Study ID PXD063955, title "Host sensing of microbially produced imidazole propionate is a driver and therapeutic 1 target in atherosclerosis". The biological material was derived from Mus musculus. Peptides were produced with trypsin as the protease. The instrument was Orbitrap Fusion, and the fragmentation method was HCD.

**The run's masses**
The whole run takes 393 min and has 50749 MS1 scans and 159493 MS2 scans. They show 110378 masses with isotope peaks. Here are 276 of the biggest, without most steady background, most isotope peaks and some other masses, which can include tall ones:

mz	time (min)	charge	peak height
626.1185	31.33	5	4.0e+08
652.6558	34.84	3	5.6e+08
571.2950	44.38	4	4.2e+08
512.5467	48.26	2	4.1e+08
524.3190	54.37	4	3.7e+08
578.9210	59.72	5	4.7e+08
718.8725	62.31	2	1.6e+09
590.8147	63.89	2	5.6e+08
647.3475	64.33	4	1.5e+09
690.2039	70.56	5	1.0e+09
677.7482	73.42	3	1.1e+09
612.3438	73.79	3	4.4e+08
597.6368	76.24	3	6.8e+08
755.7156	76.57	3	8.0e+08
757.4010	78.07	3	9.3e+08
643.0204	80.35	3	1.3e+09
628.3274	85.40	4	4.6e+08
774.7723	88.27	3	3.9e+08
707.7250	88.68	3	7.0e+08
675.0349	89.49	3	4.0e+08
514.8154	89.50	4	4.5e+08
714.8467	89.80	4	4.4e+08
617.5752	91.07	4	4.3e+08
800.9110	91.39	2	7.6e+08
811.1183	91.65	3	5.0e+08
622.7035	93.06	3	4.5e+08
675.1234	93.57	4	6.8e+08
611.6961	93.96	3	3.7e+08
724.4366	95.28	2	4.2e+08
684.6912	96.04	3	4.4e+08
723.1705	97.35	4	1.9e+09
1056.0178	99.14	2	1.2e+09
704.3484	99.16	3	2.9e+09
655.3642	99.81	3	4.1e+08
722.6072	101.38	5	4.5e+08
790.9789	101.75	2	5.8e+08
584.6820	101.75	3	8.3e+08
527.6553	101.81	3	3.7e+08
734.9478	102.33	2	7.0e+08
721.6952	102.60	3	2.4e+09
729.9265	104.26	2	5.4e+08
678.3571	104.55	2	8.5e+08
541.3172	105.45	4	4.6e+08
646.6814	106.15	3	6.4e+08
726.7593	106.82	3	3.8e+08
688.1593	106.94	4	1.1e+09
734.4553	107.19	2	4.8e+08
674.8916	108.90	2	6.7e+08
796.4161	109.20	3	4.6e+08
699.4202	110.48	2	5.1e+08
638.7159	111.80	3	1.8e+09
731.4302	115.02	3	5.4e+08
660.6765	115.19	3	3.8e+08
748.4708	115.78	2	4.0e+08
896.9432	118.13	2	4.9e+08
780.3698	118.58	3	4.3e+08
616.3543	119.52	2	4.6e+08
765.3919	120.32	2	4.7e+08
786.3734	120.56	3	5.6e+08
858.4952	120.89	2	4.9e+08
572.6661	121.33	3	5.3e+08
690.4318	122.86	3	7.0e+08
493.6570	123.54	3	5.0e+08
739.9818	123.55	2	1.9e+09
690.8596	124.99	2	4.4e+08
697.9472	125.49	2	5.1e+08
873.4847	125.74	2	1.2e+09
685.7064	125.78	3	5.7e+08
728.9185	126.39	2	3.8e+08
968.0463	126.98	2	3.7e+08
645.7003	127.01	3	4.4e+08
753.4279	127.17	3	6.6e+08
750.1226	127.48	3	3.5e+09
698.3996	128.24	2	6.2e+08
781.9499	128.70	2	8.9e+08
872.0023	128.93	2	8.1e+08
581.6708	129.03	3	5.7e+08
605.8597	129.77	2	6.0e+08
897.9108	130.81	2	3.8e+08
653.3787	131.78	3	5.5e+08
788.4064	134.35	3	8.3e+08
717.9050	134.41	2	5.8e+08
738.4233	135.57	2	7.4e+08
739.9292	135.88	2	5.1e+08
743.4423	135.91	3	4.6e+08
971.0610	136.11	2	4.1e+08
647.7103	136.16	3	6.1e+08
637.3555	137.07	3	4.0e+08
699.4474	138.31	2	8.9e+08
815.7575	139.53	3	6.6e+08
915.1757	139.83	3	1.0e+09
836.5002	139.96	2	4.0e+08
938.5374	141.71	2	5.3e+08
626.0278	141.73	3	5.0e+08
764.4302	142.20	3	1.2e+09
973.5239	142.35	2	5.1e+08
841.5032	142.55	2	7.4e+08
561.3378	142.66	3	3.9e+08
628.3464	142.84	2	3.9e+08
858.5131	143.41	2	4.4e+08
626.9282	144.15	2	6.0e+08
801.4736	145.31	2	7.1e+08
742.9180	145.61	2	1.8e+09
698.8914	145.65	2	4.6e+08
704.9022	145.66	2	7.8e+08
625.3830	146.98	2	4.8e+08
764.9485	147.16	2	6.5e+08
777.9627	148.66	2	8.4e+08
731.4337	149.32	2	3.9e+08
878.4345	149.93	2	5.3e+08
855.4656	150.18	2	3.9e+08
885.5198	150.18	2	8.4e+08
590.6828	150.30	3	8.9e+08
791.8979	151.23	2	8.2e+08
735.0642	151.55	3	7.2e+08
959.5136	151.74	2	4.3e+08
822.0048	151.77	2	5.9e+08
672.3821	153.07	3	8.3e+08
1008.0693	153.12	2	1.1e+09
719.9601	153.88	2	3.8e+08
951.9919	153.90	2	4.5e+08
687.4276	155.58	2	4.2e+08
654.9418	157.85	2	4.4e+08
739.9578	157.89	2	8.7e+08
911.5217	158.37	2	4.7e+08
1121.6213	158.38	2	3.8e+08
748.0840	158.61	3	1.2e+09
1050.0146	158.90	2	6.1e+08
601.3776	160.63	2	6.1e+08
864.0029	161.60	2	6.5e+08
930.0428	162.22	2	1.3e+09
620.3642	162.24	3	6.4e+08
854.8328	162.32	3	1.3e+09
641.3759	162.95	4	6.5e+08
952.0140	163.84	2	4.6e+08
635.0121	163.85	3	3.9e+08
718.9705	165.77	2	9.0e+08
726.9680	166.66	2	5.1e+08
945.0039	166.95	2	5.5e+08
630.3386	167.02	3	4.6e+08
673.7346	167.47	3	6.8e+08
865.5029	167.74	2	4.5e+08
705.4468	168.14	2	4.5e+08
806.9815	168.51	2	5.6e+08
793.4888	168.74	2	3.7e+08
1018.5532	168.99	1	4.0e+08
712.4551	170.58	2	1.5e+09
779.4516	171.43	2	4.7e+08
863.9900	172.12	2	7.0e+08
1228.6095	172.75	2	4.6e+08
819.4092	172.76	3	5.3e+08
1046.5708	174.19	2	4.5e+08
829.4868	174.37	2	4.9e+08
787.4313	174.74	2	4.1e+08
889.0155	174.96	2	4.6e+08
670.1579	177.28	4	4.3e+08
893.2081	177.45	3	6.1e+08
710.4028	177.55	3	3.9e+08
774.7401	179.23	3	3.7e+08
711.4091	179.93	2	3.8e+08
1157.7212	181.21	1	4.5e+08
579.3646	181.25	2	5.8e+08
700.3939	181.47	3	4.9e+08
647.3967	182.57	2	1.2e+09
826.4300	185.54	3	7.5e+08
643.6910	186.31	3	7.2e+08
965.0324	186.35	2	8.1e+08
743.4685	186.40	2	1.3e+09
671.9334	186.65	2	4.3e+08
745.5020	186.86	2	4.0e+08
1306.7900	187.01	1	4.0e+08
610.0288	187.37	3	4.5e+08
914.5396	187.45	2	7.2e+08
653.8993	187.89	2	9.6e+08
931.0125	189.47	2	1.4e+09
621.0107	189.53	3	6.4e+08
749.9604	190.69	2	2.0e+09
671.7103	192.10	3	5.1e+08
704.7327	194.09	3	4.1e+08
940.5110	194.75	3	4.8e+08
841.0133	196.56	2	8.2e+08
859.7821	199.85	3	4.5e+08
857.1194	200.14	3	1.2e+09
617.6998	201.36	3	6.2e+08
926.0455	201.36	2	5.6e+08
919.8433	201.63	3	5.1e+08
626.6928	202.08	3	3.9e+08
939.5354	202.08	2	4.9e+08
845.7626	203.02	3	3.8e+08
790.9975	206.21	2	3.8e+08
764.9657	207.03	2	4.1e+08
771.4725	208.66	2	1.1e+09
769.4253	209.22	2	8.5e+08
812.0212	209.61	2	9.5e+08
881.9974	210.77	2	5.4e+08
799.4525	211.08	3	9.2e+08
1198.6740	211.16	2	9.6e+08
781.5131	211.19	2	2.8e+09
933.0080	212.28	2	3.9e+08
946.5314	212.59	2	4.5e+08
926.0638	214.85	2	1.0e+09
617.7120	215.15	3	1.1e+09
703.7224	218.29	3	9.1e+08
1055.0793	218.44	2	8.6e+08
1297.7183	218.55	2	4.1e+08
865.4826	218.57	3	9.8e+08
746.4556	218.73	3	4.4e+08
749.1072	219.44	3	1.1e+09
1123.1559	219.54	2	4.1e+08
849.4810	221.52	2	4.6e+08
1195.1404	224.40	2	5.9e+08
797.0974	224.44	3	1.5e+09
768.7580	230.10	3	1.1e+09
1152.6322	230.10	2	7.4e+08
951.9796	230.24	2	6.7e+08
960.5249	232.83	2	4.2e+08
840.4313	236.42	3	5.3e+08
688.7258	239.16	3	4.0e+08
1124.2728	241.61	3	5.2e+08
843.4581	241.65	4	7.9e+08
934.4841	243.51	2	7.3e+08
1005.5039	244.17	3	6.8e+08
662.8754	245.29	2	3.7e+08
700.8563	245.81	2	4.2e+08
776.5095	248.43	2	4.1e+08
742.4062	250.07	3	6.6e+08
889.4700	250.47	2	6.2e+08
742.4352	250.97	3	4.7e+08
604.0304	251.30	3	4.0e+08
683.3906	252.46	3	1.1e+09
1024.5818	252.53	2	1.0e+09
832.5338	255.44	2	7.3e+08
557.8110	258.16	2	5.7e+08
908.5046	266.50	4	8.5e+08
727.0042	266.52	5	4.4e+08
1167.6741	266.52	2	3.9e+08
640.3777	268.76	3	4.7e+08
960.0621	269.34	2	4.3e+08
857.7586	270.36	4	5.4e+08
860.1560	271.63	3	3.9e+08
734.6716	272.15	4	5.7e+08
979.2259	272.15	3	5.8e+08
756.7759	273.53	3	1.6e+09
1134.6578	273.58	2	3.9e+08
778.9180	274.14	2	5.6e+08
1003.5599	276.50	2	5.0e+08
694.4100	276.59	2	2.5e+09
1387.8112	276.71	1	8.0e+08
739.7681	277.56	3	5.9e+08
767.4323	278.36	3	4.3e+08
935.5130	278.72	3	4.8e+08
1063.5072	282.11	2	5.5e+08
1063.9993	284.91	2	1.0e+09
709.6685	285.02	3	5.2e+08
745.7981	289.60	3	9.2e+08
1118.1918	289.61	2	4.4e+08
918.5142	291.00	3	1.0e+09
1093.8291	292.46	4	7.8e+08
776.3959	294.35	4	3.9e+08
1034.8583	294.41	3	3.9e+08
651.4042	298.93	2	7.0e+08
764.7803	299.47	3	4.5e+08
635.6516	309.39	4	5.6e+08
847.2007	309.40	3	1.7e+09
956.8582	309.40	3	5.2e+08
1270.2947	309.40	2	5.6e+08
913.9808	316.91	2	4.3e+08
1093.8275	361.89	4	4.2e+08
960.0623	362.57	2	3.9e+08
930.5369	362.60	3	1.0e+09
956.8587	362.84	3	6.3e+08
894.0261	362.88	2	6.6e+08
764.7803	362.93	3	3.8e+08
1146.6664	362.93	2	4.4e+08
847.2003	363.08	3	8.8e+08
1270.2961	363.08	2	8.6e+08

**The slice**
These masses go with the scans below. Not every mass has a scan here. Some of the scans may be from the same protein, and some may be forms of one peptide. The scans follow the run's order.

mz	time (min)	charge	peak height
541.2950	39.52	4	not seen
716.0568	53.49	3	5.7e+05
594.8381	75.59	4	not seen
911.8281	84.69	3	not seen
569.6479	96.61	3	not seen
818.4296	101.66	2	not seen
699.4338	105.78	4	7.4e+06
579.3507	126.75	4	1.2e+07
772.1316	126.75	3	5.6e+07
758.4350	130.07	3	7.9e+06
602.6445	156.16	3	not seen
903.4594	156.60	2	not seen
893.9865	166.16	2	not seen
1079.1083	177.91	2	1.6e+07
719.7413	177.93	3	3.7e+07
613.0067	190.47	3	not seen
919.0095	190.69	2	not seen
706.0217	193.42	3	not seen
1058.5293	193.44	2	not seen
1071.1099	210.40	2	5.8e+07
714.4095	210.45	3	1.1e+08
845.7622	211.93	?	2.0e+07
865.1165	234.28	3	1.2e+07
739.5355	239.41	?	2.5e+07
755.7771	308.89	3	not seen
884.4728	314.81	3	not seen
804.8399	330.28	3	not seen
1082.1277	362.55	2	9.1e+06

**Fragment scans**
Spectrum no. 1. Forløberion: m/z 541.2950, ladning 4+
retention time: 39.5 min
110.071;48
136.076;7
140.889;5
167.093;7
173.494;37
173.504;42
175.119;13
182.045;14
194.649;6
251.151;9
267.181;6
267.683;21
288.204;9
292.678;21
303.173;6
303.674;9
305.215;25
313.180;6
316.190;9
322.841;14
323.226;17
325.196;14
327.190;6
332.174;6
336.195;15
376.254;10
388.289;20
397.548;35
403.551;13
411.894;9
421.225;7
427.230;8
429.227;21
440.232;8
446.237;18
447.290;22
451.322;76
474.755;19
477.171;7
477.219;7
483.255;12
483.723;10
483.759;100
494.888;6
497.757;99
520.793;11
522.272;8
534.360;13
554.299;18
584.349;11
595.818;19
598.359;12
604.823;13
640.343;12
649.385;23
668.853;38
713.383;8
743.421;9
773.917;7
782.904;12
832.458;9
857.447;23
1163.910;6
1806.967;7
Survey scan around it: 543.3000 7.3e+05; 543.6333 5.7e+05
Likeliest peptide: [TMTpro]-AAHSEGHITAGLDM[Oxidation]K[TMTpro]
Posterior probability: 99%
Not ruled out: none
Fragment ions: 110.071 is immonium H, 251.151 is internal HI, 292.678 is b_3++, 305.215 is whole tag, 327.190 is b_4-H2O++, 332.174 is b_7+++, 336.195 is b_4++, 376.254 is b_1, 403.551 is b_9+++, 427.230 is b_10+++, 429.227 is b_6++, 446.237 is b_11+++, 447.290 is b_2, 451.322 is y_1, 497.757 is b_7++, 522.272 is b_13+++, 534.360 is y_2-CH4SO, 554.299 is b_8++, 584.349 is b_3, 595.818 is b_9-H2O++, 598.359 is y_2, 604.823 is b_9++, 640.343 is b_10++, 649.385 is y_3-CH4SO, 668.853 is b_11++, 713.383 is y_3, 782.904 is b_13++, 857.447 is b_6

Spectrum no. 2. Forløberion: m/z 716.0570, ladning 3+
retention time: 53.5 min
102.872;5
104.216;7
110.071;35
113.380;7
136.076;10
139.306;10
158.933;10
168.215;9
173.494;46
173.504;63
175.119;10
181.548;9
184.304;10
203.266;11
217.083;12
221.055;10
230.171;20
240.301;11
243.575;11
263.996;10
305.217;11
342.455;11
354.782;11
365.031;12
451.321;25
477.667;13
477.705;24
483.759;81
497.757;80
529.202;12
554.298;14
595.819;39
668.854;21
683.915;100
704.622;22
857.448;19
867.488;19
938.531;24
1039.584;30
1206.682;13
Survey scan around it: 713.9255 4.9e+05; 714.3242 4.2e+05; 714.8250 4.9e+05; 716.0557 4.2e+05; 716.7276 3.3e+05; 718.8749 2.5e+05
Against scan 1, this peptide measures about 16.00 Da lighter. The peaks in common include scan 1's b_6, b_7++, b_8++, b_11++ and y_1.
Likeliest peptide: [TMTpro]-AAHSEGHITAGLDMK[TMTpro]
Posterior probability: 99%
Not ruled out: none
Fragment ions: 110.071 is immonium H, 305.217 is whole tag, 451.321 is y_1, 497.757 is b_7++, 554.298 is b_8++, 595.819 is b_9-H2O++, 668.854 is b_11++, 857.448 is b_6, 867.488 is y_5, 938.531 is y_6, 1039.584 is y_7

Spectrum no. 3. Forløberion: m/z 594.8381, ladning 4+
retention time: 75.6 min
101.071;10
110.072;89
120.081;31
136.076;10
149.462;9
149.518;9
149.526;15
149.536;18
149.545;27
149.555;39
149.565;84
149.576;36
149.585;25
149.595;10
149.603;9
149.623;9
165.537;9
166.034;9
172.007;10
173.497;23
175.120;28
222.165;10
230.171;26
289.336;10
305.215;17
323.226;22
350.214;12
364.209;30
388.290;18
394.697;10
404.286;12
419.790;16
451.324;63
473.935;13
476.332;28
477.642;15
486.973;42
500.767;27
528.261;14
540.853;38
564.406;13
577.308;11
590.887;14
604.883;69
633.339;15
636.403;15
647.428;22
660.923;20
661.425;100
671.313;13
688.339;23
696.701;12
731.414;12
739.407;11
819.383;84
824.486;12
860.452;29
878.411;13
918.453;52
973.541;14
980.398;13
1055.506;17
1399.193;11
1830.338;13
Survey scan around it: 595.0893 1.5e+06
Likeliest peptide: [TMTpro]-TK[TMTpro]LEQLHVMQEQQR
Posterior probability: 99%
Not ruled out: none
Fragment ions: 101.071 is immonium Q, 110.072 is immonium H, 175.120 is y_1, 305.215 is whole tag, 419.790 is b_2++, 476.332 is b_3++, 486.973 is b_7+++, 528.261 is y_8++, 540.853 is b_4++, 604.883 is b_5++, 661.425 is b_6++, 671.313 is y_5-NH3, 688.339 is y_5, 819.383 is y_6, 918.453 is y_7, 1055.506 is y_8

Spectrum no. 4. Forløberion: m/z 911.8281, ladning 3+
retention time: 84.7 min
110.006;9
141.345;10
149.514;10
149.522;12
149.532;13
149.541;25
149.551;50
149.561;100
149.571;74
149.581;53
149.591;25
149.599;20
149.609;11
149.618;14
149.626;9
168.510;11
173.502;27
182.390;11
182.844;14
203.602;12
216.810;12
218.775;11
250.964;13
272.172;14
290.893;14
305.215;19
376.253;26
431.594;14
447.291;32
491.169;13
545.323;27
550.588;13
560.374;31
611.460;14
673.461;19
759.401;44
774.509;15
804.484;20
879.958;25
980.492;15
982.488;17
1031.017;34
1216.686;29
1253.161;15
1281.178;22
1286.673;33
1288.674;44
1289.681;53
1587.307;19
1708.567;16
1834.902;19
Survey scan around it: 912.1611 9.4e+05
Likeliest peptide: [TMTpro]-AALLTQQADSPEDREPQQK[TMTpro]
Posterior probability: 90%
Not ruled out: none
Fragment ions: 305.215 is whole tag, 376.253 is b_1, 447.291 is b_2, 545.323 is y_6++, 560.374 is b_3, 673.461 is b_4, 759.401 is y_10++, 774.509 is b_5, 980.492 is y_14++, 1031.017 is y_15++, 1216.686 is b_9

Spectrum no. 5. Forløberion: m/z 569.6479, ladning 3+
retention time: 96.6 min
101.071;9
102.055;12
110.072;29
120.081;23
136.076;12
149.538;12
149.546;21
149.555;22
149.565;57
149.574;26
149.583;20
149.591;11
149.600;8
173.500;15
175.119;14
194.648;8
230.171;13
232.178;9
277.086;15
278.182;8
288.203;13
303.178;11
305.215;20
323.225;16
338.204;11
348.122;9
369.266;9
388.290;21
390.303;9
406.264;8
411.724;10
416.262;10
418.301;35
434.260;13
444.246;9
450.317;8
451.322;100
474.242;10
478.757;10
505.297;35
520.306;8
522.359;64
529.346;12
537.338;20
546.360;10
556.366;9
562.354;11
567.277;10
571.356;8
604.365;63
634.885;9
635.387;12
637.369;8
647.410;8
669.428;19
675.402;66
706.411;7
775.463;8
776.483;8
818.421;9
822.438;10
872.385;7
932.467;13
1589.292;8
Likeliest peptide: [TMTpro]-EAVAM[Oxidation]ESFAK[TMTpro]
Posterior probability: 99%
Not ruled out: none
Fragment ions: 102.055 is immonium E, 120.081 is immonium F, 305.215 is whole tag, 348.122 is internal AM[Oxidation]E, 406.264 is a_1, 434.260 is b_1, 451.322 is y_1, 505.297 is b_2, 522.359 is y_2, 604.365 is b_3, 647.410 is a_4, 669.428 is y_3, 675.402 is b_4, 822.438 is b_5

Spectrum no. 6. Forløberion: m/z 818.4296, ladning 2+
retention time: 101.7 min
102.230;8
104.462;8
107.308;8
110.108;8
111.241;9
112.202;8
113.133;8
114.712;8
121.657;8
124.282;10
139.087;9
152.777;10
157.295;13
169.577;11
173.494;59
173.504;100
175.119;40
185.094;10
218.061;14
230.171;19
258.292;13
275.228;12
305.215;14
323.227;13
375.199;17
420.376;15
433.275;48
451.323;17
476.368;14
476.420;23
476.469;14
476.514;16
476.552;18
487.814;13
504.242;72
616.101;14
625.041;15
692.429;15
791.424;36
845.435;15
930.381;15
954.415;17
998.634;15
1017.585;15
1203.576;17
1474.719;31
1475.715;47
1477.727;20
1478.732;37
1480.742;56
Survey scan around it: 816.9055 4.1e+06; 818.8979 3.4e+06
Likeliest peptide: [TMTpro]-GATQQ[Deamidated]ILDEAER
Posterior probability: 70%
Not ruled out: [TMTpro]-GATQ[Deamidated]QILDEAER (25%)
The doubt is over which residue is modified.
Fragment ions (top candidate): 175.119 is y_1, 305.215 is whole tag, 375.199 is y_3, 433.275 is b_2, 504.242 is y_4, 791.424 is b_5, 845.435 is y_7, 1017.585 is b_7, 1203.576 is y_10

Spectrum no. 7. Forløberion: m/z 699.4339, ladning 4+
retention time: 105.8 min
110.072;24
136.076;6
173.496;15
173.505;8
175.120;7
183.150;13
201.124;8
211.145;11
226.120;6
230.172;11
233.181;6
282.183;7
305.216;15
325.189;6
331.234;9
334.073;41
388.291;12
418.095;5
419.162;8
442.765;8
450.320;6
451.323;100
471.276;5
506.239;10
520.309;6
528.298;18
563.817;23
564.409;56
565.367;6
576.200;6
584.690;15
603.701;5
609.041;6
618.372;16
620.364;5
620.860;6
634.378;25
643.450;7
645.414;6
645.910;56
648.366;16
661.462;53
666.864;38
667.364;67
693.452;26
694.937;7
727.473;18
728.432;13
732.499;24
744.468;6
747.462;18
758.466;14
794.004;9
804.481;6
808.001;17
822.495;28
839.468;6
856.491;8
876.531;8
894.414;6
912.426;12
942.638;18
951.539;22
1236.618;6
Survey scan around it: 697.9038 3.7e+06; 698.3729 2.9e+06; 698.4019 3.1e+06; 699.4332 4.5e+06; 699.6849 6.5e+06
Likeliest peptide: [TMTpro]-SQQPLK[TMTpro]PQVHTPIAPIK[TMTpro]
Posterior probability: 99%
Not ruled out: none
Fragment ions: 110.072 is immonium H, 183.150 is internal PL-CO, 211.145 is internal PL, 226.120 is internal QP, 282.183 is internal PIA, 305.216 is whole tag, 325.189 is internal PQV, 331.234 is y_3++, 451.323 is y_1, 520.309 is b_2, 564.409 is y_2, 584.690 is b_10+++, 618.372 is b_11+++, 643.450 is y_3-H2O, 645.910 is b_6++, 648.366 is b_3, 661.462 is y_3, 694.937 is precursor-H2O++++, 732.499 is y_4, 758.466 is b_8++, 808.001 is b_9++, 876.531 is b_10++, 942.638 is y_6
Probable co-eluting peptide: [TMTpro]-LTDIHGNALQYNK[TMTpro], charge 3, m/z 699.07; its peaks: 565.367 is y_2, 634.378 is b_3, 728.432 is y_3, 747.462 is b_4, 856.491 is y_4

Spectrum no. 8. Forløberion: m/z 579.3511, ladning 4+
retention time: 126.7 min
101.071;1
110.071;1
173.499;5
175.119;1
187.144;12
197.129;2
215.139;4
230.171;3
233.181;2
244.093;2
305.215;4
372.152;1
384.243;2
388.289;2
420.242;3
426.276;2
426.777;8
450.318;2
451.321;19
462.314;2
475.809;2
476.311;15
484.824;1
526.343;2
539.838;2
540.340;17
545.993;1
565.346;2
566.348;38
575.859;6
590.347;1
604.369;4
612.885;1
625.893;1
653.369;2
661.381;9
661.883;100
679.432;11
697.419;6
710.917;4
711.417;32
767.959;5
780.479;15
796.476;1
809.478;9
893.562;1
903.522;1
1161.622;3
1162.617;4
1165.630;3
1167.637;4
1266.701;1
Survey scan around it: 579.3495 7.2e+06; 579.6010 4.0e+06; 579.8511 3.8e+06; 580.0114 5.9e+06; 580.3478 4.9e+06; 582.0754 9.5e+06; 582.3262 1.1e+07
Likeliest peptide: [TMTpro]-DK[TMTpro]VQAGDVITIDK[TMTpro]
Posterior probability: 99%
Not ruled out: none
Fragment ions: 101.071 is immonium Q, 187.144 is internal IT-CO, 197.129 is internal IT-H2O, 215.139 is internal IT, 244.093 is internal AGD, 305.215 is whole tag, 372.152 is internal QAGD, 420.242 is b_1, 426.777 is b_2++, 451.321 is y_1, 476.311 is b_3++, 540.340 is b_4++, 566.348 is y_2, 575.859 is b_5++, 604.369 is b_6++, 653.369 is b_7-NH3++, 661.883 is b_7++, 679.432 is y_3, 711.417 is b_8++, 767.959 is b_9++, 780.479 is y_4, 809.478 is b_10-H2O++, 893.562 is y_5

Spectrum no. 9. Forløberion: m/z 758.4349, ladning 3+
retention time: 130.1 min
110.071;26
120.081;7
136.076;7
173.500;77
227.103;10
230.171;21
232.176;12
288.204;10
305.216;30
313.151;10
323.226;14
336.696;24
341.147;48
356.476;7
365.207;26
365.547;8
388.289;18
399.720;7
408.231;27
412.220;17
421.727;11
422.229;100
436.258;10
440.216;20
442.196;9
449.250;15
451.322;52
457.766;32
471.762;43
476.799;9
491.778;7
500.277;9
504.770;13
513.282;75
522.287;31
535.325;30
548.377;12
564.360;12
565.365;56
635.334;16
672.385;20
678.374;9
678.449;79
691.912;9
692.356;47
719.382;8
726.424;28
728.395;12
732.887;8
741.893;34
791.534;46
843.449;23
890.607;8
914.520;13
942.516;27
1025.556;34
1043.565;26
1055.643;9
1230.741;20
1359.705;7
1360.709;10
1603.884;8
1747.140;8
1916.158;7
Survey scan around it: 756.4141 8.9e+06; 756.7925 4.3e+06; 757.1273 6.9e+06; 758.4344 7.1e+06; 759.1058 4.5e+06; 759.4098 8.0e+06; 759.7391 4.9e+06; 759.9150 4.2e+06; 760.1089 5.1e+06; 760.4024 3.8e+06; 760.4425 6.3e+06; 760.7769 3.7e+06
Likeliest peptide: [TMTpro]-MVHGNVTPENVILNK[TMTpro]
Posterior probability: 99%
Not ruled out: none
Fragment ions: 110.071 is immonium H, 227.103 is internal PE, 305.216 is whole tag, 336.696 is b_3++, 341.147 is internal PEN, 365.207 is b_4++, 412.220 is internal NVTP, 422.229 is b_5++, 436.258 is b_1, 440.216 is internal PENV, 442.196 is internal TPEN, 451.322 is y_1, 471.762 is b_6++, 513.282 is b_7-H2O++, 522.287 is b_7++, 535.325 is b_2, 565.365 is y_2, 635.334 is b_9++, 672.385 is b_3, 678.449 is y_3, 692.356 is b_10++, 732.887 is b_11-H2O++, 741.893 is b_11++, 791.534 is y_4, 843.449 is b_5, 890.607 is y_5, 914.520 is a_6, 942.516 is b_6, 1025.556 is b_7-H2O, 1043.565 is b_7, 1230.741 is y_8

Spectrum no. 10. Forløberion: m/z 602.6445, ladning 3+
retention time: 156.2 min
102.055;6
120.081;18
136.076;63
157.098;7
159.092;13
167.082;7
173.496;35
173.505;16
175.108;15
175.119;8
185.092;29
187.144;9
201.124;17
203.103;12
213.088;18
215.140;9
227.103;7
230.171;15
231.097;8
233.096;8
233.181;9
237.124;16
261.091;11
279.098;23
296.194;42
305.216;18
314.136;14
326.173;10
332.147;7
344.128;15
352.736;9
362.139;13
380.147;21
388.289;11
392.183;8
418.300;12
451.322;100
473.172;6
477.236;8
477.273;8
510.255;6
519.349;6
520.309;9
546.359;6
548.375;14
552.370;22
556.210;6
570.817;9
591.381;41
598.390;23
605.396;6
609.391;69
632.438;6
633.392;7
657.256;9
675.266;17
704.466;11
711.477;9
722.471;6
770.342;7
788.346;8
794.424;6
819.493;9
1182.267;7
Likeliest peptide: TTEMETIYDLGTK[TMTpro]
Posterior probability: 99%
Not ruled out: none
Fragment ions: 102.055 is immonium E, 136.076 is immonium Y, 175.108 is a_2, 185.092 is b_2-H2O, 187.144 is internal TI-CO, 203.103 is b_2, 213.088 is internal TE-H2O, 215.140 is internal TI, 231.097 is internal TE, 233.096 is internal EM-CO, 261.091 is internal EM, 279.098 is internal YD, 296.194 is y_3-H2O++, 305.216 is whole tag, 314.136 is b_3-H2O, 332.147 is b_3, 344.128 is internal TEM-H2O, 352.736 is y_4-H2O++, 362.139 is internal TEM, 392.183 is internal IYD, 451.322 is y_1, 552.370 is y_2, 591.381 is y_3-H2O, 609.391 is y_3, 675.266 is b_6-H2O, 704.466 is y_4-H2O, 722.471 is y_4, 788.346 is b_7-H2O, 819.493 is y_5-H2O

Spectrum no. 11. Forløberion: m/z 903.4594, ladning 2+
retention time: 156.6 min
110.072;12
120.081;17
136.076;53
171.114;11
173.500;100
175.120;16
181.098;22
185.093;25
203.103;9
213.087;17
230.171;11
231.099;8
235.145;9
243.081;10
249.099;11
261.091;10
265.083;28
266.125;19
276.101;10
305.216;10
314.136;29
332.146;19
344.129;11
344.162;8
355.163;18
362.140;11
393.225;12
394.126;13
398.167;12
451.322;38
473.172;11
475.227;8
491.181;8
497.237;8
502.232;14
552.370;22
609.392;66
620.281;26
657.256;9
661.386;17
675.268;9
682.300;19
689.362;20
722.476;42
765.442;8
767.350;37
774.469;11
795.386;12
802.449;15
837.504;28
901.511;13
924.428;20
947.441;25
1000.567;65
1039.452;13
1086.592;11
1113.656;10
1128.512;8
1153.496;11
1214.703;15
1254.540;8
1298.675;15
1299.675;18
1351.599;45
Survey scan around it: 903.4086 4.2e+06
The same neutral mass as scan 10, at another charge and at about the same time. Shared peaks include that scan's b_2, b_3, y_1, y_2, y_3 and y_4.
Likeliest peptide: TTEMETIYDLGTK[TMTpro]
Posterior probability: 99%
Not ruled out: none
Fragment ions: 136.076 is immonium Y, 185.093 is b_2-H2O, 203.103 is b_2, 305.216 is whole tag, 314.136 is b_3-H2O, 332.146 is b_3, 344.129 is internal TEM-H2O, 362.140 is internal TEM, 451.322 is y_1, 475.227 is internal METI, 491.181 is internal TEME, 552.370 is y_2, 609.392 is y_3, 675.268 is b_6-H2O, 722.476 is y_4, 837.504 is y_5, 1000.567 is y_6, 1113.656 is y_7, 1214.703 is y_8

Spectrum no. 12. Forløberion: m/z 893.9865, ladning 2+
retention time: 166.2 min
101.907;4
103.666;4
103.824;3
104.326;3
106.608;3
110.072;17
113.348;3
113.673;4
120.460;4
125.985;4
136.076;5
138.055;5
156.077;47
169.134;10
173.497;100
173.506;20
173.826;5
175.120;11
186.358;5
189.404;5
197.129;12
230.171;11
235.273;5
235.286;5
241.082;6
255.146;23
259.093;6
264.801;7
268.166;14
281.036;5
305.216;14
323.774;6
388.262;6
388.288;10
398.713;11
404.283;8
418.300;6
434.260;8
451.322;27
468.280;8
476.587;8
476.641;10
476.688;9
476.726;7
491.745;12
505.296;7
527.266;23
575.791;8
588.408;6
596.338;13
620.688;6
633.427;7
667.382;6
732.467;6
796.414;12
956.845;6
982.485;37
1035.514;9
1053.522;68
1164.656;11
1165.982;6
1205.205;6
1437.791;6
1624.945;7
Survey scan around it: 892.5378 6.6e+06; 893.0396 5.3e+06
Likeliest peptide: [TMTpro]-YQAEADAPVALVVH
Posterior probability: 99%
Not ruled out: none
Fragment ions: 110.072 is immonium H, 136.076 is immonium Y, 156.077 is y_1, 255.146 is y_2, 268.166 is internal APV, 305.216 is whole tag, 468.280 is b_1, 596.338 is b_2, 667.382 is b_3, 796.414 is b_4, 982.485 is b_6, 1035.514 is b_7-H2O, 1053.522 is b_7

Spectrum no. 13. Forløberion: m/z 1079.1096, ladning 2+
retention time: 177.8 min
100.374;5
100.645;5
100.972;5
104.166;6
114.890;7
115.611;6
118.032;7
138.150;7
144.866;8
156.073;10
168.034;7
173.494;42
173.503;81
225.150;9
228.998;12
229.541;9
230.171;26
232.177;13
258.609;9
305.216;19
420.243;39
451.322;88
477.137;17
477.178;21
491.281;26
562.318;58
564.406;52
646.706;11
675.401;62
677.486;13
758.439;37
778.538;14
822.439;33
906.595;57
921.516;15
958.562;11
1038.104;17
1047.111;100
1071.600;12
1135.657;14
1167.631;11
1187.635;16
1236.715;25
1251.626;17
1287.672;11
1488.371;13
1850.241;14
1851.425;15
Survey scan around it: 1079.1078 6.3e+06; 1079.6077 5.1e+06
Likeliest peptide: [TMTpro]-DAALM[Oxidation]VTNDGATILK[TMTpro]
Posterior probability: 99%
Not ruled out: none
Fragment ions: 305.216 is whole tag, 420.243 is b_1, 451.322 is y_1, 491.281 is b_2, 562.318 is b_3, 564.406 is y_2, 675.401 is b_4, 677.486 is y_3, 758.439 is b_5-CH4SO, 778.538 is y_4, 822.439 is b_5, 906.595 is y_6, 921.516 is b_6, 958.562 is b_7-CH4SO, 1047.111 is precursor-CH4SO++, 1187.635 is b_9-CH4SO, 1236.715 is y_9, 1251.626 is b_9

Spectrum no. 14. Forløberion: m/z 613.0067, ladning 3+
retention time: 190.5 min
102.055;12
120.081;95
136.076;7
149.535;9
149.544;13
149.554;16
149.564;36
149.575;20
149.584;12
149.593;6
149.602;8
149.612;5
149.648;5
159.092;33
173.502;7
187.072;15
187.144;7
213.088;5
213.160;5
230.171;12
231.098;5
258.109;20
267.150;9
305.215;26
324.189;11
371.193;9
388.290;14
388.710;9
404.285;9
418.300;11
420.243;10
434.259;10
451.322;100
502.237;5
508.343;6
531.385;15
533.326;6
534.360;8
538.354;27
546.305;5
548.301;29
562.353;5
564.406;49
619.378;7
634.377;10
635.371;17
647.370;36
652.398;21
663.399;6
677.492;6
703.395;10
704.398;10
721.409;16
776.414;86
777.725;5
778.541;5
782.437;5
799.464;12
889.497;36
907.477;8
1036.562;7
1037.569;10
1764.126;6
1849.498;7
Against scan 13, the neutral mass is about 320.21 Da lighter. Recurring here: scan 13's y_1, y_2, y_3 and y_4. Shifted by that mass: that scan's b_5 to 502.237.
Likeliest peptide: DAALMVTNDGATILK[TMTpro]
Posterior probability: 99%
Not ruled out: none
Fragment ions: 187.072 is b_2, 258.109 is b_3, 305.215 is whole tag, 371.193 is b_4, 451.322 is y_1, 502.237 is b_5, 564.406 is y_2, 677.492 is y_3, 778.541 is y_4

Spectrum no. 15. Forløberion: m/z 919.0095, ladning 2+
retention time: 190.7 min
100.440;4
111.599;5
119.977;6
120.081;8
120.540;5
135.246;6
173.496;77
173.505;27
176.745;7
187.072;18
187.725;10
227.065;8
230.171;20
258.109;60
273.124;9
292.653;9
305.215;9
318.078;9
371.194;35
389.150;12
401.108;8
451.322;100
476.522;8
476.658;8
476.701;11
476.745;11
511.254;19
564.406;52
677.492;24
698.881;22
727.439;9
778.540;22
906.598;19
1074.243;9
The same neutral mass as scan 14, at another charge and at about the same time. Recurring here: that scan's b_2, b_3, b_4, y_1, y_2, y_3 and y_4.
Likeliest peptide: DAALMVTNDGATILK[TMTpro]
Posterior probability: 99%
Not ruled out: none
Fragment ions: 187.072 is b_2, 258.109 is b_3, 305.215 is whole tag, 371.194 is b_4, 451.322 is y_1, 564.406 is y_2, 677.492 is y_3, 778.540 is y_4, 906.598 is y_6

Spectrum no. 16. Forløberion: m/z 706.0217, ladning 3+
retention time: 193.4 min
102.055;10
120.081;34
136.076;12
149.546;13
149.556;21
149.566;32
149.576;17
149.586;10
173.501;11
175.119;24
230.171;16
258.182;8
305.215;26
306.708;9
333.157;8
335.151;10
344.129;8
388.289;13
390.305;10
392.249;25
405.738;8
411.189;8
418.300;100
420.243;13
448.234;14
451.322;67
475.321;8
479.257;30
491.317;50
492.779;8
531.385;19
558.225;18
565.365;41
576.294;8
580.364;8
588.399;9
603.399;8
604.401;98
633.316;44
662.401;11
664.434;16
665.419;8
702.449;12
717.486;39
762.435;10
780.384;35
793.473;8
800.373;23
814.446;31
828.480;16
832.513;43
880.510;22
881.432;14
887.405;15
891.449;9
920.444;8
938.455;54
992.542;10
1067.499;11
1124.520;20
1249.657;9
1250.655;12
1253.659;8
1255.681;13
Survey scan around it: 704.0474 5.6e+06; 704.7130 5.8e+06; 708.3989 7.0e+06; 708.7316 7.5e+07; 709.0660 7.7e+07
Likeliest peptide: [TMTpro]-SVLLDC[Carbamidomethyl]GEGTFGQLC[Carbamidomethyl]R
Posterior probability: 99%
Not ruled out: none
Fragment ions: 102.055 is immonium E, 120.081 is immonium F, 175.119 is y_1, 305.215 is whole tag, 333.157 is internal FGQ, 335.151 is y_2, 392.249 is b_1, 448.234 is y_3, 491.317 is b_2, 576.294 is y_4, 604.401 is b_3, 633.316 is y_5, 717.486 is b_4, 780.384 is y_6, 832.513 is b_5, 881.432 is y_7, 920.444 is y_8-H2O, 938.455 is y_8, 992.542 is b_6, 1067.499 is y_9, 1124.520 is y_10

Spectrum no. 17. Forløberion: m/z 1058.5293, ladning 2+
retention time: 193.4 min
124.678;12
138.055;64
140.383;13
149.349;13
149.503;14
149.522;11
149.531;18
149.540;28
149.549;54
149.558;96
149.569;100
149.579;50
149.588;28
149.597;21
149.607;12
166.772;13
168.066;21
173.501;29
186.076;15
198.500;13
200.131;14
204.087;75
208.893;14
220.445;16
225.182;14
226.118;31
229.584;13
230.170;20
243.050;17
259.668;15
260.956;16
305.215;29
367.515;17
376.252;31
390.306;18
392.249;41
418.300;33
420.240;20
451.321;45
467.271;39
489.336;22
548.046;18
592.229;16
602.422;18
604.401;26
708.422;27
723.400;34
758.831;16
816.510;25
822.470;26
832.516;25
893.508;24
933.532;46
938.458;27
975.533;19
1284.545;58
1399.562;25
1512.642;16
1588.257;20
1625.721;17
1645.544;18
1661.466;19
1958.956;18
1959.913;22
Same neutral mass as scan 16, in a different charge state and at about the same time. Recurring here: that scan's b_1, b_3, b_5 and y_8.
Likeliest peptide: [TMTpro]-SVLLDC[Carbamidomethyl]GEGTFGQLC[Carbamidomethyl]R
Posterior probability: 90%
Not ruled out: none
Fragment ions: 305.215 is whole tag, 392.249 is b_1, 604.401 is b_3, 832.516 is b_5, 938.458 is y_8, 1284.545 is y_11, 1399.562 is y_12, 1512.642 is y_13, 1625.721 is y_14

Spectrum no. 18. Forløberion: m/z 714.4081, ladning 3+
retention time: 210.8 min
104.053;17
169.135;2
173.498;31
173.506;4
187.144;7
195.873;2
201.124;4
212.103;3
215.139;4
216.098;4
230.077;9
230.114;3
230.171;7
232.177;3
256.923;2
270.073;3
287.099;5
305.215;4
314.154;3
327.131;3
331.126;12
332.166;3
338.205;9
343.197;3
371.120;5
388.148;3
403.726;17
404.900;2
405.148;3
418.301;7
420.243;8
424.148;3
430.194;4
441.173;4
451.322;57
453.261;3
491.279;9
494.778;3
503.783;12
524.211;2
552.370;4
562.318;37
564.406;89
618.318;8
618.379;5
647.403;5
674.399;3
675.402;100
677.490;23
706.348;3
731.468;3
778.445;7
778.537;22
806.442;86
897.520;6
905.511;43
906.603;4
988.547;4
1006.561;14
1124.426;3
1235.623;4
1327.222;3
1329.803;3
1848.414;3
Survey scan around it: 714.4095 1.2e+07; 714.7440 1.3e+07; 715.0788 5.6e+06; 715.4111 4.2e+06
Against scan 15, this peptide measures about 304.20 Da heavier. The peaks in common include scan 15's y_1, y_2, y_3, y_4 and y_6. Moved by the same mass: that scan's b_2 to 491.279, b_3 to 562.318, b_4 to 675.402.
Likeliest peptide: [TMTpro]-DAALMVTNDGATILK[TMTpro]
Posterior probability: 99%
Not ruled out: none
Fragment ions: 104.053 is immonium M, 187.144 is internal TI-CO, 201.124 is internal VT, 212.103 is internal GAT-H2O, 215.139 is internal TI, 216.098 is internal TN, 230.077 is internal ND, 230.114 is internal GAT, 287.099 is internal NDG, 305.215 is whole tag, 314.154 is internal MVT-H2O, 331.126 is internal TND, 332.166 is internal MVT, 343.197 is internal GATI, 388.148 is internal TNDG, 420.243 is b_1, 430.194 is internal VTND, 451.322 is y_1, 491.279 is b_2, 562.318 is b_3, 564.406 is y_2, 647.403 is a_4, 675.402 is b_4, 677.490 is y_3, 778.445 is a_5, 778.537 is y_4, 806.442 is b_5, 905.511 is b_6, 906.603 is y_6, 988.547 is b_7-H2O, 1006.561 is b_7, 1235.623 is b_9

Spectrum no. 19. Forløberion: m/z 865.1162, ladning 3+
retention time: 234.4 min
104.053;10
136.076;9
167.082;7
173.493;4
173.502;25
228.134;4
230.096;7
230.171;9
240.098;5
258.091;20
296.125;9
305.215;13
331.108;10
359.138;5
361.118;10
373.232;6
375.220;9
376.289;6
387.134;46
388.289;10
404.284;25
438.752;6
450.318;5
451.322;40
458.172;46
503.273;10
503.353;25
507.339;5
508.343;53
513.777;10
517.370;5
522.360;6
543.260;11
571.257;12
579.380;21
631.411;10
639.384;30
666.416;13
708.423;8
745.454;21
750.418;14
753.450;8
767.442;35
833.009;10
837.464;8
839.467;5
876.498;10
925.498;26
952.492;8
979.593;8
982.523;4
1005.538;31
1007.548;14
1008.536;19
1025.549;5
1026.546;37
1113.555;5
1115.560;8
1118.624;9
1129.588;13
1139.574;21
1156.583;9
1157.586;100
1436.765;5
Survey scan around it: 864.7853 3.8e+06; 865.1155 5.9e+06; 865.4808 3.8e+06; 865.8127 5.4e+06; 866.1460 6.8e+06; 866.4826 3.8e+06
Likeliest peptide: [TMTpro]-VVYSGDTMPC[Carbamidomethyl]EALVQMGK[TMTpro]
Posterior probability: 99%
Not ruled out: none
Fragment ions: 104.053 is immonium M, 136.076 is immonium Y, 228.134 is internal VQ, 230.096 is internal PC[Carbamidomethyl]-CO, 258.091 is internal PC[Carbamidomethyl], 305.215 is whole tag, 361.118 is internal C[Carbamidomethyl]EA, 376.289 is a_1, 387.134 is internal PC[Carbamidomethyl]E, 404.284 is b_1, 451.322 is y_1, 458.172 is internal PC[Carbamidomethyl]EA, 503.353 is b_2, 508.343 is y_2, 571.257 is internal PC[Carbamidomethyl]EAL, 639.384 is y_3, 666.416 is b_3, 750.418 is y_4-NH3, 753.450 is b_4, 767.442 is y_4, 925.498 is b_6, 979.593 is y_6, 1008.536 is b_7-H2O, 1026.546 is b_7, 1129.588 is a_8, 1139.574 is b_8-H2O, 1157.586 is b_8, 1436.765 is y_10

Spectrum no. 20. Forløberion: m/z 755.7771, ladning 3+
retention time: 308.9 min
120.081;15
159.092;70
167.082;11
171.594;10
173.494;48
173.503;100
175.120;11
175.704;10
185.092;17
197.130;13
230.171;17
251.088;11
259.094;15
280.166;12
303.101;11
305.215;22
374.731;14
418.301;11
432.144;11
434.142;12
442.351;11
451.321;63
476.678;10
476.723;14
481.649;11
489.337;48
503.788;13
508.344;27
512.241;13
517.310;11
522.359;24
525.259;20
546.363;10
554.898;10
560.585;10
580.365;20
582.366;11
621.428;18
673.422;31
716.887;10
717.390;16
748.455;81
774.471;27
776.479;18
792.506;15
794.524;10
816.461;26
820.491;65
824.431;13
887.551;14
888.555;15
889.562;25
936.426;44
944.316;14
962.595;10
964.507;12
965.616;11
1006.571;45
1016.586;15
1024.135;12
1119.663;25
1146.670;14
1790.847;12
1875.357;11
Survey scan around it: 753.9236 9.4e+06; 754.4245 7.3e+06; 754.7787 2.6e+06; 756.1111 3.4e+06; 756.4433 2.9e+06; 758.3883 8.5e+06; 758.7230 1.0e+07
Likeliest peptide: [TMTpro]-ALPSFWIPSLTPEAK[TMTpro]
Posterior probability: 98%
Not ruled out: none
Fragment ions: 120.081 is immonium F, 159.092 is immonium W, 305.215 is whole tag, 374.731 is y_4++, 451.321 is y_1, 489.337 is b_2, 522.359 is y_2, 673.422 is b_4, 748.455 is y_4, 820.491 is b_5, 962.595 is y_6, 1006.571 is b_6, 1119.663 is b_7, 1146.670 is y_8

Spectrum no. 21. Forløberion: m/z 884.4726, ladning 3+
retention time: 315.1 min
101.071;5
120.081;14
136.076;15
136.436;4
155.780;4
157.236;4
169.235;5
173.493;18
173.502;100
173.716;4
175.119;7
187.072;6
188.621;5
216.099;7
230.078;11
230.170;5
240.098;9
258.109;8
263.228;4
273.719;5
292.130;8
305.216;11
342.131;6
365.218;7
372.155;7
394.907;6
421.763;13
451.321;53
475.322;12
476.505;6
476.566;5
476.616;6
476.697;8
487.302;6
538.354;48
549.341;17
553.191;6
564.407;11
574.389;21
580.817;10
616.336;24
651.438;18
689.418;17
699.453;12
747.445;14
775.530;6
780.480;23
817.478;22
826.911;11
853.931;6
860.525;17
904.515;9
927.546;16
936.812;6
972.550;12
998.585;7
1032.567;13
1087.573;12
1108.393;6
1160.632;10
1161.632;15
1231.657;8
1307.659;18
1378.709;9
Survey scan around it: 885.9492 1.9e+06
Likeliest peptide: [TMTpro]-MLPTIIADNAGYDSADLVAQLR
Posterior probability: 90%
Not ruled out: none
Fragment ions: 101.071 is immonium Q, 136.076 is immonium Y, 175.119 is y_1, 305.216 is whole tag, 487.302 is y_4, 549.341 is b_2, 699.453 is y_6, 747.445 is b_4, 860.525 is b_5, 972.550 is y_9, 1087.573 is y_10, 1307.659 is y_12, 1378.709 is y_13
Probable co-eluting peptide: [TMTpro]-GIVDQSQQAYQEAFEISK[TMTpro], charge 3, m/z 883.80; its peaks: 451.321 is y_1, 475.322 is b_2, 538.354 is y_2, 574.389 is b_3, 651.438 is y_3, 689.418 is b_4, 780.480 is y_4, 817.478 is b_5, 927.546 is y_5, 998.585 is y_6, 1032.567 is b_7, 1160.632 is b_8, 1231.657 is b_9

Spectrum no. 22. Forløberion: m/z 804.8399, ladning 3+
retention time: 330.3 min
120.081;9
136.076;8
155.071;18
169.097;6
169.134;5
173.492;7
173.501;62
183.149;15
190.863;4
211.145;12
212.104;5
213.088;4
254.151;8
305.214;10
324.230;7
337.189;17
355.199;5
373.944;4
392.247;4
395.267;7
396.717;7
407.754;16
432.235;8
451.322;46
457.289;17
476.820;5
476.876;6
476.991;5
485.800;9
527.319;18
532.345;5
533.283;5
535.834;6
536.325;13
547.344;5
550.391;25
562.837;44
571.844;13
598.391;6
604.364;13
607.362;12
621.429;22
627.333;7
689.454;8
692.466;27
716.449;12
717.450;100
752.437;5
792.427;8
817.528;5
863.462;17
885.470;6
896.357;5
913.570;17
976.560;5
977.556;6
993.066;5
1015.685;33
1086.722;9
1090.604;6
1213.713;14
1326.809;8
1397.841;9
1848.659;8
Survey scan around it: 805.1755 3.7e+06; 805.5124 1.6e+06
Likeliest peptide: [TMTpro]-ELGLPVGTAAIAPIIAAVK[TMTpro]
Posterior probability: 99%
Not ruled out: none
Fragment ions: 254.151 is internal PVG, 305.214 is whole tag, 324.230 is internal PII, 355.199 is internal PVGT, 395.267 is internal IAPI, 451.322 is y_1, 547.344 is b_2, 550.391 is y_2, 604.364 is b_3, 621.429 is y_3, 689.454 is a_4, 692.466 is y_4, 717.450 is b_4, 913.570 is b_6, 1015.685 is y_7, 1086.722 is y_8, 1213.713 is b_10, 1326.809 is b_11, 1397.841 is b_12

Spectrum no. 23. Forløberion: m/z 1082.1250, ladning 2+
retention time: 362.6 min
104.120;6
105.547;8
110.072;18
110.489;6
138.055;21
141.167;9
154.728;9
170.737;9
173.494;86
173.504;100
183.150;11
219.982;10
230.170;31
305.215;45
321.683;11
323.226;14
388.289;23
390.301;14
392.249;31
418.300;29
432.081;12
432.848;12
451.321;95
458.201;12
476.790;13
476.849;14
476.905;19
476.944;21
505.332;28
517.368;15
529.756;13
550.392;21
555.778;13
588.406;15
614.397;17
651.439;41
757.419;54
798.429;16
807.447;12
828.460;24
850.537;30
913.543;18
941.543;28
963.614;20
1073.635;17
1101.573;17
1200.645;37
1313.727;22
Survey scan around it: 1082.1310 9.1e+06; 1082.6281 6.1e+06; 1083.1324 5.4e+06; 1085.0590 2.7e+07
Likeliest peptide: [TMTpro]-SLHDALC[Carbamidomethyl]VLAQTVK[TMTpro]
Posterior probability: 99%
Not ruled out: none
Fragment ions: 110.072 is immonium H, 305.215 is whole tag, 392.249 is b_1, 451.321 is y_1, 505.332 is b_2, 550.392 is y_2, 614.397 is a_3, 651.439 is y_3, 757.419 is b_4, 798.429 is b_12-H2O++, 807.447 is b_12++, 828.460 is b_5, 850.537 is y_5, 913.543 is a_6, 941.543 is b_6, 963.614 is y_6, 1101.573 is b_7, 1200.645 is b_8, 1313.727 is b_9

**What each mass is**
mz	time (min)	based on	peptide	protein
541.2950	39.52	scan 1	[TMTpro]-AAHSEGHITAGLDM[Oxidation]K[TMTpro]	Cct2
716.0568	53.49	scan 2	[TMTpro]-AAHSEGHITAGLDMK[TMTpro]	Cct2
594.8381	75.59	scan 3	[TMTpro]-TK[TMTpro]LEQLHVMQEQQR	Scyl2
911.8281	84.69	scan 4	[TMTpro]-AALLTQQADSPEDREPQQK[TMTpro]	Elac2
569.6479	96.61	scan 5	[TMTpro]-EAVAM[Oxidation]ESFAK[TMTpro]	Cct2
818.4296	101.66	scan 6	[TMTpro]-GATQQ[Deamidated]ILDEAER (site uncertain)	Cct2
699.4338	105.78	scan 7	[TMTpro]-SQQPLK[TMTpro]PQVHTPIAPIK[TMTpro]	Scyl2
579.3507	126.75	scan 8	[TMTpro]-DK[TMTpro]VQAGDVITIDK[TMTpro]	Ruvbl2
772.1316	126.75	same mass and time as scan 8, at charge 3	[TMTpro]-DK[TMTpro]VQAGDVITIDK[TMTpro]	Ruvbl2
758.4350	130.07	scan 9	[TMTpro]-MVHGNVTPENVILNK[TMTpro]	Scyl2
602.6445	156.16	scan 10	TTEMETIYDLGTK[TMTpro]	Ruvbl2
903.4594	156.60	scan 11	TTEMETIYDLGTK[TMTpro]	Ruvbl2
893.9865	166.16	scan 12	[TMTpro]-YQAEADAPVALVVH	Elac2
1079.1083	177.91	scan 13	[TMTpro]-DAALM[Oxidation]VTNDGATILK[TMTpro]	Cct2
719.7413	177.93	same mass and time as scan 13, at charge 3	[TMTpro]-DAALM[Oxidation]VTNDGATILK[TMTpro]	Cct2
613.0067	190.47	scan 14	DAALMVTNDGATILK[TMTpro]	Cct2
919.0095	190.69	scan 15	DAALMVTNDGATILK[TMTpro]	Cct2
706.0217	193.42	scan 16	[TMTpro]-SVLLDC[Carbamidomethyl]GEGTFGQLC[Carbamidomethyl]R	Elac2
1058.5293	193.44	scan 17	[TMTpro]-SVLLDC[Carbamidomethyl]GEGTFGQLC[Carbamidomethyl]R	Elac2
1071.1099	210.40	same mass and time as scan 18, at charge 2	[TMTpro]-DAALMVTNDGATILK[TMTpro]	Cct2
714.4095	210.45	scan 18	[TMTpro]-DAALMVTNDGATILK[TMTpro]	Cct2
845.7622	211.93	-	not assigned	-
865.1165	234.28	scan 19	[TMTpro]-VVYSGDTMPC[Carbamidomethyl]EALVQMGK[TMTpro]	Elac2
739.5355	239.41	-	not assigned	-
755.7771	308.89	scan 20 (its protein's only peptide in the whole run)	[TMTpro]-ALPSFWIPSLTPEAK[TMTpro]	Nosip (rests on one peptide)
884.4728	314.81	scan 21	[TMTpro]-MLPTIIADNAGYDSADLVAQLR	Cct2
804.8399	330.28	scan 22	[TMTpro]-ELGLPVGTAAIAPIIAAVK[TMTpro]	Elac2
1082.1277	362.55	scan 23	[TMTpro]-SLHDALC[Carbamidomethyl]VLAQTVK[TMTpro]	Cct2

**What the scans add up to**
- Scans 1, 2, 5, 6, 13, 14, 15, 18, 21 and 23: 6 peptides of T-complex protein 1 subunit beta (Cct2, P80314). These scans cover residues 58-72, 377-402, 432-441 and 445-481 of its 535 residues.
- Scans 3, 7 and 9: 3 peptides of SCY1-like protein 2 (Scyl2, Q8CFE4). These scans cover residues 174-188, 608-621 and 698-714 of its 930 residues.
- Scans 4, 12, 16, 17, 19 and 22: 5 peptides of Zinc phosphodiesterase ELAC protein 2 (Elac2, Q80Y81). These scans cover residues 257-275, 325-338, 507-522, 657-674 and 788-806 of its 831 residues.
- Scans 8, 10 and 11: 2 peptides of RuvB-like 2 (Ruvbl2, Q9WTM5). These scans cover residues 165-177 and 185-197 of its 463 residues.